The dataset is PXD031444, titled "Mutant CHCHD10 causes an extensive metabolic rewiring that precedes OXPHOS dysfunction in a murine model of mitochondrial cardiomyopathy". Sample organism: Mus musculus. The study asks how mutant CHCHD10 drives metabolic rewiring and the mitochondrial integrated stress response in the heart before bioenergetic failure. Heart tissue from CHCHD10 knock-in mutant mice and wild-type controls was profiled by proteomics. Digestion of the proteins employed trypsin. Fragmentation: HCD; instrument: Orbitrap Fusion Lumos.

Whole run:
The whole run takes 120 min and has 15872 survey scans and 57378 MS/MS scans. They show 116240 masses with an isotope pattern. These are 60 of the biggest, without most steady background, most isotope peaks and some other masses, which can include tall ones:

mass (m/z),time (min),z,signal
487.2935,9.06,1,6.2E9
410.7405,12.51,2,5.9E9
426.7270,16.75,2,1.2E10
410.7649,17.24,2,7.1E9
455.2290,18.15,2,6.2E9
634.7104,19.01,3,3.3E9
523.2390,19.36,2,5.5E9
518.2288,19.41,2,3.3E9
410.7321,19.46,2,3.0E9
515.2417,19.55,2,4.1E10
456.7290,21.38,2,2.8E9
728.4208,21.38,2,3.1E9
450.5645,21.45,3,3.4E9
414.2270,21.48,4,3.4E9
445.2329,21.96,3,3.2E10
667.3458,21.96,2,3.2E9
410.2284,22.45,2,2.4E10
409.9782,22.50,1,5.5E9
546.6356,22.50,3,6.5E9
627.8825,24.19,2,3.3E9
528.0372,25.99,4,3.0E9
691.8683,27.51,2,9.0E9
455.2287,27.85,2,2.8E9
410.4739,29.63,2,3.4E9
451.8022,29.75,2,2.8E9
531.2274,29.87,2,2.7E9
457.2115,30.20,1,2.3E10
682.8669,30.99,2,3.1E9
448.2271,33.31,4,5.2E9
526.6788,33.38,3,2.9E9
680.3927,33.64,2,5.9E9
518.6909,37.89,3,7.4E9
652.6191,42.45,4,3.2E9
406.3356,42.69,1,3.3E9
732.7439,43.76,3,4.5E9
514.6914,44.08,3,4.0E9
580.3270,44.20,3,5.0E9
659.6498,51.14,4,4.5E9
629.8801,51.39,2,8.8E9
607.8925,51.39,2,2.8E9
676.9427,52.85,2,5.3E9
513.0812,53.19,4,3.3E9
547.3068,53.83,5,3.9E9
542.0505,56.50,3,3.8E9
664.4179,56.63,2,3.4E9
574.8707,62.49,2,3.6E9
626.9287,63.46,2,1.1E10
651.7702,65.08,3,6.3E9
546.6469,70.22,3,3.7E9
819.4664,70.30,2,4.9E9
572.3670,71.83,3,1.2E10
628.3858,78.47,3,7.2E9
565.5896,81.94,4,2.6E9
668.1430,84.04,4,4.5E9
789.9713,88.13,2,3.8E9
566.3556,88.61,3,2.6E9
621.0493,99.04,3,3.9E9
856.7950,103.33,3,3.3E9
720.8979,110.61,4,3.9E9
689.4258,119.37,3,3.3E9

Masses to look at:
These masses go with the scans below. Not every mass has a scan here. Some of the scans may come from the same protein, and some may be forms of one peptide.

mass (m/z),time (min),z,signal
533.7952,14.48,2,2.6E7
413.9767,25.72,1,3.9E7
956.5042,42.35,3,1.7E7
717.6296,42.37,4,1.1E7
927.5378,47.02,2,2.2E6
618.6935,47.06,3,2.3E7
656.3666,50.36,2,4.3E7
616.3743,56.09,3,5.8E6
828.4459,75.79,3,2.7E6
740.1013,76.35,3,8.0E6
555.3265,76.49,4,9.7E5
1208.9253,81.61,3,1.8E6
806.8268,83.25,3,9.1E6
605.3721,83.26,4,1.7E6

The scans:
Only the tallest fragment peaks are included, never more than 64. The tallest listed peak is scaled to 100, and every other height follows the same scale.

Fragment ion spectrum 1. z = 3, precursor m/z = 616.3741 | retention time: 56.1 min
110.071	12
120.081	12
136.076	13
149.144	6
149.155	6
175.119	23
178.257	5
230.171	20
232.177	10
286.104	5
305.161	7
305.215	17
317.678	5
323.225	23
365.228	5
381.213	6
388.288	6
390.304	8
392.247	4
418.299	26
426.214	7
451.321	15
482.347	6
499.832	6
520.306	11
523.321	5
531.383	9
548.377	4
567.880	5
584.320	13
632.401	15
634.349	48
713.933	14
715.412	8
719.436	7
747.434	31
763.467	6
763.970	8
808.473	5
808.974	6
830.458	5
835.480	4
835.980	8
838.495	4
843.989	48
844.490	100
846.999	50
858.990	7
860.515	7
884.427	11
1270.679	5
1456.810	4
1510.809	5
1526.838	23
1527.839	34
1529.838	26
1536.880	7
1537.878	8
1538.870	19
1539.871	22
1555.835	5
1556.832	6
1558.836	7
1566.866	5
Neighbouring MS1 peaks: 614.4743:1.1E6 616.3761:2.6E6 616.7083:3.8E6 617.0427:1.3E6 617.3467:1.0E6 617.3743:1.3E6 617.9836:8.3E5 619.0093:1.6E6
First choice: [TMTpro]-IIK[TMTpro]GNEYVFR (confidence 0.99)
From: Titin (Ttn, A2ASS6)
Ions assigned: 120.08 is immonium F, 136.08 is immonium Y, 175.12 is y(1), 305.16 is y(2)-NH3, 305.22 is intact tag, 390.30 is a(1), 418.30 is b(1), 482.35 is b(3)²⁺, 531.38 is b(2), 567.88 is b(5)²⁺, 584.32 is y(4), 632.40 is b(6)²⁺, 713.93 is b(7)²⁺, 715.41 is y(9)²⁺, 763.47 is b(8)²⁺, 763.97 is b(8)²⁺ 13C, 884.43 is y(7)

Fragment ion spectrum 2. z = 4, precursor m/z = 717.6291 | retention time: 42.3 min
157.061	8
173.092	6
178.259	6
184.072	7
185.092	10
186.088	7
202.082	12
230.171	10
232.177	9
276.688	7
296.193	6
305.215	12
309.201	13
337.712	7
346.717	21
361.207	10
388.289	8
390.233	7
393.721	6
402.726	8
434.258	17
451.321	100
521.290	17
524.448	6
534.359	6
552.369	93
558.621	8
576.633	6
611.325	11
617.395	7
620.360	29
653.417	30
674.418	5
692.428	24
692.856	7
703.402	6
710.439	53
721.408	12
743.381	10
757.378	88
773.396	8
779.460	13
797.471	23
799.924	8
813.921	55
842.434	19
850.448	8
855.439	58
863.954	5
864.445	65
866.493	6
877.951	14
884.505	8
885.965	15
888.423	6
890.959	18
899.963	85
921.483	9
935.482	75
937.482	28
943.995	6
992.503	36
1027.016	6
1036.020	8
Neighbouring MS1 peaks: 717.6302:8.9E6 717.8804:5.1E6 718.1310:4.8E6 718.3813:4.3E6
First choice: [TMTpro]-ESVTTDAGRYEITAANSSGTTK[TMTpro] (confidence 0.99)
From: Titin (Ttn, A2ASS6)
Ions assigned: 173.09 is int. TA, 184.07 is int. NS-H2O, 186.09 is int. AN, 202.08 is int. NS, 276.69 is y(2)²⁺, 305.22 is intact tag, 346.72 is y(4)-H2O²⁺, 390.23 is y(5)-H2O²⁺, 434.26 is b(1), 451.32 is y(1), 521.29 is b(2), 534.36 is y(2)-H2O, 552.37 is y(2), 611.33 is b(9)²⁺, 620.36 is b(3), 653.42 is y(3), 692.43 is y(4)-H2O, 692.86 is b(10)²⁺, 703.40 is b(4)-H2O, 710.44 is y(4), 721.41 is b(4), 757.38 is b(11)²⁺, 779.46 is y(5)-H2O, 797.47 is y(5), 813.92 is b(12)²⁺, 855.44 is b(13)-H2O²⁺, 864.45 is b(13)²⁺, 866.49 is y(6)-H2O, 884.51 is y(6), 890.96 is b(14)-H2O²⁺, 899.96 is b(14)²⁺, 921.48 is y(15)-H2O²⁺, 935.48 is b(15)²⁺, 937.48 is b(6), 992.50 is b(16)²⁺, 1027.02 is b(17)-H2O²⁺, 1036.02 is b(17)²⁺

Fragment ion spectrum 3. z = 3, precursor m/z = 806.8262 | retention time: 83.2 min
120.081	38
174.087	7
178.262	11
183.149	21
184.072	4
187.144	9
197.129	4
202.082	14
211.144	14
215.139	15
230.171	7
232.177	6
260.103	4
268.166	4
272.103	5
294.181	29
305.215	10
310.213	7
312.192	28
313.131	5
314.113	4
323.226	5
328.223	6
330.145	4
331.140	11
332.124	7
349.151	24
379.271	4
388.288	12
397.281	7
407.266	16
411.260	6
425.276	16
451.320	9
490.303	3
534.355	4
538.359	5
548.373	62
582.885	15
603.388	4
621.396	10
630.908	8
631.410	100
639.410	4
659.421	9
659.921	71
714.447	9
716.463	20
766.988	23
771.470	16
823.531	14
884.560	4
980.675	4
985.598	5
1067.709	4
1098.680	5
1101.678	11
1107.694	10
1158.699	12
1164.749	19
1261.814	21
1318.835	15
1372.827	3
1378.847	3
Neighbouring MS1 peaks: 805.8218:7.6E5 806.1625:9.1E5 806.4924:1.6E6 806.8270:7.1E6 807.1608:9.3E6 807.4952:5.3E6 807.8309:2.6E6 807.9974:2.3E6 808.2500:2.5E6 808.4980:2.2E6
First choice: NSFPITIITLGPPSK[TMTpro]PK[TMTpro] (confidence 0.99)
From: Titin (Ttn, A2ASS6)
Ions assigned: 120.08 is immonium F, 174.09 is a(2), 183.15 is int. PI-CO, 184.07 is b(2)-H2O, 187.14 is int. IT-CO, 197.13 is int. IT-H2O, 202.08 is b(2), 211.14 is int. PI, 215.14 is int. IT, 268.17 is int. LGP, 294.18 is int. PIT-H2O, 305.22 is intact tag, 310.21 is int. ITI-H2O, 312.19 is int. PIT, 328.22 is int. ITI, 331.14 is b(3)-H2O, 332.12 is b(3)-NH3, 349.15 is b(3), 425.28 is int. PITI, 451.32 is y(1), 534.36 is y(4)²⁺, 538.36 is int. PITII, 548.37 is y(2), 582.89 is y(5)²⁺, 631.41 is y(6)²⁺, 639.41 is int. PITIIT, 659.92 is y(7)²⁺, 714.45 is int. PPSK[TMTpro], 716.46 is y(8)²⁺, 766.99 is y(9)²⁺, 823.53 is y(10)²⁺, 980.68 is y(3), 1067.71 is y(4), 1261.81 is y(6), 1318.84 is y(7)

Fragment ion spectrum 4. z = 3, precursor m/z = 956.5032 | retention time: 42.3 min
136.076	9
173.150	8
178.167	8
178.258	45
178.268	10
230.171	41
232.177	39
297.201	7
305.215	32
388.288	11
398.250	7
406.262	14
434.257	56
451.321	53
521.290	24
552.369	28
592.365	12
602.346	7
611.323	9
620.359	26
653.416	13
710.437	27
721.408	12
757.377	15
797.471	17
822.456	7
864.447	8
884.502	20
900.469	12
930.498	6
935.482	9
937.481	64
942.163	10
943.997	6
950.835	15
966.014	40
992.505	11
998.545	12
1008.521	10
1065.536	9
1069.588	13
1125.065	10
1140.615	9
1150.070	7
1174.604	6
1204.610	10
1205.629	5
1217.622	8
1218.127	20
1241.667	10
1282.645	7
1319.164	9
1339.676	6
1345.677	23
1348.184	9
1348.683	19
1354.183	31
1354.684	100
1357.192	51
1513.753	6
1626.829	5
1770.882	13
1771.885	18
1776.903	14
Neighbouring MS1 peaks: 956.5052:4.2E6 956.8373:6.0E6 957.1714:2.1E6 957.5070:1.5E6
Same neutral mass as scan 2, at another charge and at about the same time. Shared peaks include that scan's b(15)²⁺, b(16)²⁺, y(1), y(2), y(3), y(4), y(5) and y(6).
First choice: [TMTpro]-ESVTTDAGRYEITAANSSGTTK[TMTpro] (confidence 0.99)
From: Titin (Ttn, A2ASS6)
Ions assigned: 136.08 is immonium Y, 305.22 is intact tag, 406.26 is a(1), 434.26 is b(1), 451.32 is y(1), 521.29 is b(2), 552.37 is y(2), 592.37 is a(3), 602.35 is b(3)-H2O, 611.32 is b(9)²⁺, 620.36 is b(3), 653.42 is y(3), 710.44 is y(4), 721.41 is b(4), 757.38 is b(11)²⁺, 797.47 is y(5), 822.46 is b(5), 864.45 is b(13)²⁺, 884.50 is y(6), 930.50 is y(15)²⁺, 935.48 is b(15)²⁺, 937.48 is b(6), 950.84 is parent-NH3³⁺, 966.01 is y(16)²⁺, 992.51 is b(16)²⁺, 998.55 is y(7), 1008.52 is b(7), 1065.54 is b(8), 1069.59 is y(8), 1140.62 is y(9), 1204.61 is b(9)-NH3, 1217.62 is y(21)²⁺, 1218.13 is y(21)²⁺ 13C, 1241.67 is y(10), 1513.75 is b(11), 1626.83 is b(12)

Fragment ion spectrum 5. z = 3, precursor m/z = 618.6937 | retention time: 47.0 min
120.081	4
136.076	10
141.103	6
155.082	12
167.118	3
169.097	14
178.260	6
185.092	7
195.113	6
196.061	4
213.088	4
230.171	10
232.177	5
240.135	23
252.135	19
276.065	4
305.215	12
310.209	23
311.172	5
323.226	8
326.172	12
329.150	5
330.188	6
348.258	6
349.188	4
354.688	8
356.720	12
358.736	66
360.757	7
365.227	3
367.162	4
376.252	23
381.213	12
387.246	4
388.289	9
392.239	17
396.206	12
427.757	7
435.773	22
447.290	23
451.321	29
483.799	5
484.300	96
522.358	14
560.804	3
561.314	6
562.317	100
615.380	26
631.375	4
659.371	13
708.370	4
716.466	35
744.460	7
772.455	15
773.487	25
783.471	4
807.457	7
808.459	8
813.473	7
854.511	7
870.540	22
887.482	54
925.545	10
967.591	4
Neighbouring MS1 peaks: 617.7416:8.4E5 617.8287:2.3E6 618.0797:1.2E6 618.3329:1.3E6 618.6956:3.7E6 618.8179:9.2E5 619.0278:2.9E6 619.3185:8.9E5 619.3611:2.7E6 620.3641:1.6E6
First choice: [TMTpro]-AADPIDPPGPPAK[TMTpro] (confidence 0.99)
From: Titin (Ttn, A2ASS6)
Ions assigned: 141.10 is int. PA-CO, 155.08 is int. PG, 167.12 is int. PP-CO, 169.10 is int. PA, 185.09 is int. DP-CO, 195.11 is int. PP, 213.09 is int. DP, 252.14 is int. PPG, 305.22 is intact tag, 310.21 is y(3)²⁺, 326.17 is int. DPI, 348.26 is a(1), 349.19 is int. PPGP, 358.74 is y(4)²⁺, 367.16 is int. DPPG, 376.25 is b(1), 387.25 is y(5)²⁺, 435.77 is y(6)²⁺, 447.29 is b(2), 451.32 is y(1), 484.30 is y(7)²⁺, 522.36 is y(2), 562.32 is b(3), 631.38 is a(4), 659.37 is b(4), 716.47 is y(4), 744.46 is a(5), 772.46 is b(5), 773.49 is y(5), 870.54 is y(6), 887.48 is b(6), 967.59 is y(7)

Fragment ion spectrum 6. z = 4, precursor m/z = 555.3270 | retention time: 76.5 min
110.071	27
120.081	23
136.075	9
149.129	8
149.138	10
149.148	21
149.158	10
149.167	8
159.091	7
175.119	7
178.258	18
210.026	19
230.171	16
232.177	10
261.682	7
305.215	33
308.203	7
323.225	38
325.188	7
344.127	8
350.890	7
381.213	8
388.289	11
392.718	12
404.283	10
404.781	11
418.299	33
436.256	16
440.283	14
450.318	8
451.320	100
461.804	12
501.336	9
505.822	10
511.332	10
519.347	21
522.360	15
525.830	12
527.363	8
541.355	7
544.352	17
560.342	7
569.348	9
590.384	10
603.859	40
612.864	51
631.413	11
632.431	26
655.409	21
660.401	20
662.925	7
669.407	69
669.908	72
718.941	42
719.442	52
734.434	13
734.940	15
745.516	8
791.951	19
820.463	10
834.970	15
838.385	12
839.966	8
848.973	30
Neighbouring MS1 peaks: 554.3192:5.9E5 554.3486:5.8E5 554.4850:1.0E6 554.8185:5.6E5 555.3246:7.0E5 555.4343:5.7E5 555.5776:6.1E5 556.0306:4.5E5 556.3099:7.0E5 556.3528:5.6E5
First choice: [TMTpro]-ITLLWRPPADDGGAK[TMTpro] (confidence 0.99)
From: Titin (Ttn, A2ASS6)
Ions assigned: 159.09 is immonium W, 261.68 is y(2)²⁺, 305.22 is intact tag, 418.30 is b(1), 451.32 is y(1), 501.34 is b(2)-H2O, 519.35 is b(2), 522.36 is y(2), 544.35 is b(6)²⁺, 632.43 is b(3), 734.43 is b(10)²⁺, 734.94 is b(10)²⁺ 13C, 745.52 is b(4), 791.95 is b(11)²⁺, 820.46 is b(12)²⁺, 839.97 is b(13)-H2O²⁺, 848.97 is b(13)²⁺

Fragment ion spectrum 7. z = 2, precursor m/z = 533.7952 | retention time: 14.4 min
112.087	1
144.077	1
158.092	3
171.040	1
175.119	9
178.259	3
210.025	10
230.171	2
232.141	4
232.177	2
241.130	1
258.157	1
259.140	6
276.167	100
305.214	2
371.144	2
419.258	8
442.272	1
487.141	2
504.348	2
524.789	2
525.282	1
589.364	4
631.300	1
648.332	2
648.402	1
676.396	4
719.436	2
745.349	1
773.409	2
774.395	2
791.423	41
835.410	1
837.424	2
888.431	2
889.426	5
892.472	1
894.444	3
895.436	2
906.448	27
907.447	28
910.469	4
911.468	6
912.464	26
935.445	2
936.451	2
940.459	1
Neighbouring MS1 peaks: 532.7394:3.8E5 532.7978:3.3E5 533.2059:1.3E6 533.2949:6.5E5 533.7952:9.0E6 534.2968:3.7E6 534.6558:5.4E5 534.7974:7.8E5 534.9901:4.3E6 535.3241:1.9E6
First choice: [TMTpro]-NLGSDTR (confidence 0.98)
From: Titin (Ttn, A2ASS6)
Ions assigned: 112.09 is immonium R-NH3, 158.09 is y(1)-NH3, 175.12 is y(1), 258.16 is y(2)-H2O, 259.14 is y(2)-NH3, 276.17 is y(2), 305.21 is intact tag, 419.26 is b(1), 504.35 is a(2), 524.79 is parent-H2O²⁺, 525.28 is parent-NH3²⁺, 589.36 is b(3), 631.30 is y(6)-NH3, 648.33 is y(6), 648.40 is a(4), 676.40 is b(4), 773.41 is b(5)-H2O, 774.40 is b(5)-NH3, 791.42 is b(5), 892.47 is b(6)

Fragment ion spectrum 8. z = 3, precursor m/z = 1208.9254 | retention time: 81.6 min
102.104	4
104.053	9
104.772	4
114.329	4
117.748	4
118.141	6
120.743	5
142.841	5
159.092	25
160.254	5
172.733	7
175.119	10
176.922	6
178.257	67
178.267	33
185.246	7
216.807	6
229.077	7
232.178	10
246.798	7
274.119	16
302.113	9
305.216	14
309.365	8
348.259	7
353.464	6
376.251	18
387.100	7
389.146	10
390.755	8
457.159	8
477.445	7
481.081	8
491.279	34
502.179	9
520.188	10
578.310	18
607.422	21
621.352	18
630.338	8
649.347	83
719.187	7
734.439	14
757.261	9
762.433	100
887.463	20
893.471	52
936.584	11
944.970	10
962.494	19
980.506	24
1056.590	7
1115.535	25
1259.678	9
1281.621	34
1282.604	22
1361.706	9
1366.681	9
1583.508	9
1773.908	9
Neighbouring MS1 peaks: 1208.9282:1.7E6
First choice: [TMTpro]-ADSAIMSWDIPEDDGGGEITC[Carbamidomethyl]YSIEK[TMTpro]R with an M+1 precursor (confidence 0.99)
From: Titin (Ttn, A2ASS6)
Ions assigned: 104.05 is immonium M, 159.09 is immonium W, 175.12 is y(1), 274.12 is int. SW, 302.11 is int. WD, 305.22 is intact tag, 348.26 is a(1), 376.25 is b(1), 389.15 is int. SWD, 457.16 is int. PEDD, 491.28 is b(2), 520.19 is int. MSWD, 578.31 is b(3), 607.42 is y(2), 621.35 is a(4), 630.34 is y(7)²⁺, 649.35 is b(4), 734.44 is a(5), 762.43 is b(5), 887.46 is y(13)²⁺, 893.47 is b(6), 936.58 is y(5), 944.97 is y(14)²⁺, 962.49 is b(7)-H2O, 980.51 is b(7), 1115.54 is y(17)²⁺, 1259.68 is y(7), 1281.62 is b(9), 1773.91 is y(13)

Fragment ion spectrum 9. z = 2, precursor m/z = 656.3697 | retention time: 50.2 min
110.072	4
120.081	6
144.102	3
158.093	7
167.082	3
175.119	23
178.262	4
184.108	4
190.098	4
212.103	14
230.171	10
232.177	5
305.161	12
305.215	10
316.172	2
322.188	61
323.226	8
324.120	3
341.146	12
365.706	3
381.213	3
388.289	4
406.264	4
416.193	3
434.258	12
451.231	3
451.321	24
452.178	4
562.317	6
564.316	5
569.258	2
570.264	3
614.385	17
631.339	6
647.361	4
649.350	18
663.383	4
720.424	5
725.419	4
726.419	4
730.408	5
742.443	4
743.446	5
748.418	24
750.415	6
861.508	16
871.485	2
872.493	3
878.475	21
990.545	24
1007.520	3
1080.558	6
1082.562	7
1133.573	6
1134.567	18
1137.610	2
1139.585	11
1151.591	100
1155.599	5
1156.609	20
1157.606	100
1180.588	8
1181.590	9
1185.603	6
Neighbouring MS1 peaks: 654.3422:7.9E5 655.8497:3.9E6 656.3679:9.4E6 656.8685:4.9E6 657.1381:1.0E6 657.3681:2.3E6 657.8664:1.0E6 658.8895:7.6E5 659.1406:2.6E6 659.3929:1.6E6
First choice: [TMTpro]-EQSVLEFR (confidence 0.99)
From: Titin (Ttn, A2ASS6)
Ions assigned: 120.08 is immonium F, 158.09 is y(1)-NH3, 175.12 is y(1), 305.16 is y(2)-NH3, 305.22 is intact tag, 322.19 is y(2), 406.26 is a(1), 434.26 is b(1), 451.23 is y(3), 562.32 is b(2), 564.32 is y(4), 631.34 is b(3)-H2O, 647.36 is parent-H2O²⁺, 649.35 is b(3), 663.38 is y(5), 720.42 is a(4), 730.41 is b(4)-H2O, 748.42 is b(4), 750.42 is y(6), 861.51 is b(5), 878.48 is y(7), 990.55 is b(6), 1137.61 is b(7)

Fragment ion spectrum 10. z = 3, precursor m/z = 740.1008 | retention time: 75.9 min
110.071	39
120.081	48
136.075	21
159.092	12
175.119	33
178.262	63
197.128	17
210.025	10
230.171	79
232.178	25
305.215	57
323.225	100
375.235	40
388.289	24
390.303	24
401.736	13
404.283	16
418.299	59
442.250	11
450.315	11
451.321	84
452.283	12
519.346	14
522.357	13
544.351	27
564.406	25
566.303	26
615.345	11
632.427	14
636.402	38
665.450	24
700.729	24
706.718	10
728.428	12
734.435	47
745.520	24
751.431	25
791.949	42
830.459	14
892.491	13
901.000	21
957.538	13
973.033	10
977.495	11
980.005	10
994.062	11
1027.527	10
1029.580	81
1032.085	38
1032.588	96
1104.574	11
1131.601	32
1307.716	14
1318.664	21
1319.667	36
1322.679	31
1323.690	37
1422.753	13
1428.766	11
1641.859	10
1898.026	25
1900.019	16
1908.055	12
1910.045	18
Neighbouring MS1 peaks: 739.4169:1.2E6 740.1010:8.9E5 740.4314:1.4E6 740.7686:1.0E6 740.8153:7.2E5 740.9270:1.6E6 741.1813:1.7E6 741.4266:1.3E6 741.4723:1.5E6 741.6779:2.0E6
Same neutral mass as scan 6, in a different charge state. The peaks in common include that scan's b(2), b(3), b(4), b(6)²⁺, b(10)²⁺, b(11)²⁺, y(1) and y(2).
First choice: [TMTpro]-ITLLWRPPADDGGAK[TMTpro] (confidence 0.99)
From: Titin (Ttn, A2ASS6)
Ions assigned: 159.09 is immonium W, 305.22 is intact tag, 390.30 is a(1), 418.30 is b(1), 451.32 is y(1), 519.35 is b(2), 522.36 is y(2), 544.35 is b(6)²⁺, 566.30 is y(9)²⁺, 632.43 is b(3), 636.40 is y(4), 734.44 is b(10)²⁺, 745.52 is b(4), 751.43 is y(5), 791.95 is b(11)²⁺, 892.49 is y(14)-NH3²⁺, 901.00 is y(14)²⁺, 1131.60 is y(9)

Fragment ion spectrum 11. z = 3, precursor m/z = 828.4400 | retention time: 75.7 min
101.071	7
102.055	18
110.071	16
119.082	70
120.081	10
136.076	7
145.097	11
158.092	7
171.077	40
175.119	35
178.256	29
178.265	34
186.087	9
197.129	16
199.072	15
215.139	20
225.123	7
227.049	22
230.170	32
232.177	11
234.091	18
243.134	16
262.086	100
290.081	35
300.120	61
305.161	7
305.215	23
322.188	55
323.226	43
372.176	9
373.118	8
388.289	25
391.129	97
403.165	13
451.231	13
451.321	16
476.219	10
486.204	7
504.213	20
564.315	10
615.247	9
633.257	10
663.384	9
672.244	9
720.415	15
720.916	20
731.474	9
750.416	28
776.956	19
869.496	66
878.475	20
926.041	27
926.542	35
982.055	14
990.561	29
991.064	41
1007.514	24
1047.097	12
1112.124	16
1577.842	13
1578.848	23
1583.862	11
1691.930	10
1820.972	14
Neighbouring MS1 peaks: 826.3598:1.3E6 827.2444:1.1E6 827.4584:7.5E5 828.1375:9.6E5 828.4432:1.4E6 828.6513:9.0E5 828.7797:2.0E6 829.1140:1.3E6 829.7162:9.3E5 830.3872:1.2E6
Relative to scan 9, the neutral mass is about 1171.57 Da heavier. Recurring here: scan 9's y(1), y(2), y(3), y(4), y(5), y(6) and y(7).
First choice: TC[Carbamidomethyl]EIEIGQLK[TMTpro]EQSVLEFR (confidence 0.99)
From: Titin (Ttn, A2ASS6)
Ions assigned: 101.07 is immonium Q, 102.06 is immonium E, 120.08 is immonium F, 158.09 is y(1)-NH3, 175.12 is y(1), 186.09 is int. GQ, 215.14 is int. EI-CO, 225.12 is int. EI-H2O, 234.09 is a(2), 243.13 is int. EI, 262.09 is b(2), 290.08 is int. C[Carbamidomethyl]E, 305.16 is y(2)-NH3, 305.22 is intact tag, 322.19 is y(2), 372.18 is int. EIE, 373.12 is b(3)-H2O, 391.13 is b(3), 403.17 is int. C[Carbamidomethyl]EI, 451.23 is y(3), 476.22 is a(4), 486.20 is b(4)-H2O, 504.21 is b(4), 564.32 is y(4), 615.25 is b(5)-H2O, 633.26 is b(5), 663.38 is y(5), 720.42 is y(9)²⁺, 720.92 is y(9)²⁺ 13C, 731.47 is int. GQLK[TMTpro], 750.42 is y(6), 776.96 is y(10)²⁺, 869.50 is y(12)²⁺, 878.48 is y(7), 926.04 is y(13)²⁺, 926.54 is y(13)²⁺ 13C, 982.06 is y(14)-NH3²⁺, 990.56 is y(14)²⁺, 991.06 is y(14)²⁺ 13C, 1007.51 is y(8), 1047.10 is y(15)²⁺

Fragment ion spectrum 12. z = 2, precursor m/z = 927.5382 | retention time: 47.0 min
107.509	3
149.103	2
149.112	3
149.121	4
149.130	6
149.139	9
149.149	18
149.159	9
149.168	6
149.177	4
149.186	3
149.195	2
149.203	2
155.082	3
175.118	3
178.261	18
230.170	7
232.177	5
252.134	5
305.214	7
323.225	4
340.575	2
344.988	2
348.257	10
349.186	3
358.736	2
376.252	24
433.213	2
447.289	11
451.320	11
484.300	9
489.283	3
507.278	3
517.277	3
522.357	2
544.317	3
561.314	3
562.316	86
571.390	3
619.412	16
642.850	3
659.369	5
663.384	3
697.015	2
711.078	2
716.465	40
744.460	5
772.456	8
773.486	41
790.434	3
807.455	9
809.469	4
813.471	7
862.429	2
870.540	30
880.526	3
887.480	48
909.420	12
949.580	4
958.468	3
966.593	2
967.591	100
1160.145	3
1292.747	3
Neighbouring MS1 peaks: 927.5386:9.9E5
The same neutral mass as scan 5, at another charge and at about the same time. The peaks in common include scan 5's b(6), y(1), y(2), y(4), y(5), y(6), y(7) and y(7)²⁺.
First choice: [TMTpro]-AADPIDPPGPPAK[TMTpro] (confidence 0.99)
From: Titin (Ttn, A2ASS6)
Ions assigned: 155.08 is int. PG, 252.13 is int. PPG, 305.21 is intact tag, 348.26 is a(1), 349.19 is int. PPGP, 376.25 is b(1), 447.29 is b(2), 451.32 is y(1), 484.30 is y(7)²⁺, 517.28 is int. PPGPPA, 522.36 is y(2), 562.32 is b(3), 619.41 is y(3), 659.37 is b(4), 716.47 is y(4), 744.46 is a(5), 772.46 is b(5), 773.49 is y(5), 870.54 is y(6), 887.48 is b(6), 967.59 is y(7), 1292.75 is y(10)

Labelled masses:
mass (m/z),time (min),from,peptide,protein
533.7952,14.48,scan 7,[TMTpro]-NLGSDTR,Ttn
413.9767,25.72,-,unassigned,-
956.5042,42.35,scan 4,[TMTpro]-ESVTTDAGRYEITAANSSGTTK[TMTpro],Ttn
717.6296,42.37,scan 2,[TMTpro]-ESVTTDAGRYEITAANSSGTTK[TMTpro],Ttn
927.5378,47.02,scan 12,[TMTpro]-AADPIDPPGPPAK[TMTpro],Ttn
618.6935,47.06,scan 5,[TMTpro]-AADPIDPPGPPAK[TMTpro],Ttn
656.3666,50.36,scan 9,[TMTpro]-EQSVLEFR,Ttn
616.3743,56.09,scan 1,[TMTpro]-IIK[TMTpro]GNEYVFR,Ttn
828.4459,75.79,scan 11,TC[Carbamidomethyl]EIEIGQLK[TMTpro]EQSVLEFR,Ttn
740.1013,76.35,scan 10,[TMTpro]-ITLLWRPPADDGGAK[TMTpro],Ttn
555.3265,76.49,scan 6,[TMTpro]-ITLLWRPPADDGGAK[TMTpro],Ttn
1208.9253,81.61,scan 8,[TMTpro]-ADSAIMSWDIPEDDGGGEITC[Carbamidomethyl]YSIEK[TMTpro]R with an M+1 precursor,Ttn
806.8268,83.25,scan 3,NSFPITIITLGPPSK[TMTpro]PK[TMTpro],Ttn
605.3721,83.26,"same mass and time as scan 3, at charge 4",NSFPITIITLGPPSK[TMTpro]PK[TMTpro],Ttn

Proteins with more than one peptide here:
- Scans 1, 2, 3, 4, 5, 6, 7, 8, 9, 10, 11 and 12: 9 peptides of Titin (Ttn, A2ASS6). These scans cover residues 28327-28348, 28772-28786, 28819-28828, 28949-28961, 29100-29106, 29306-29323, 29434-29450 and 29460-29486 of its 35213 residues.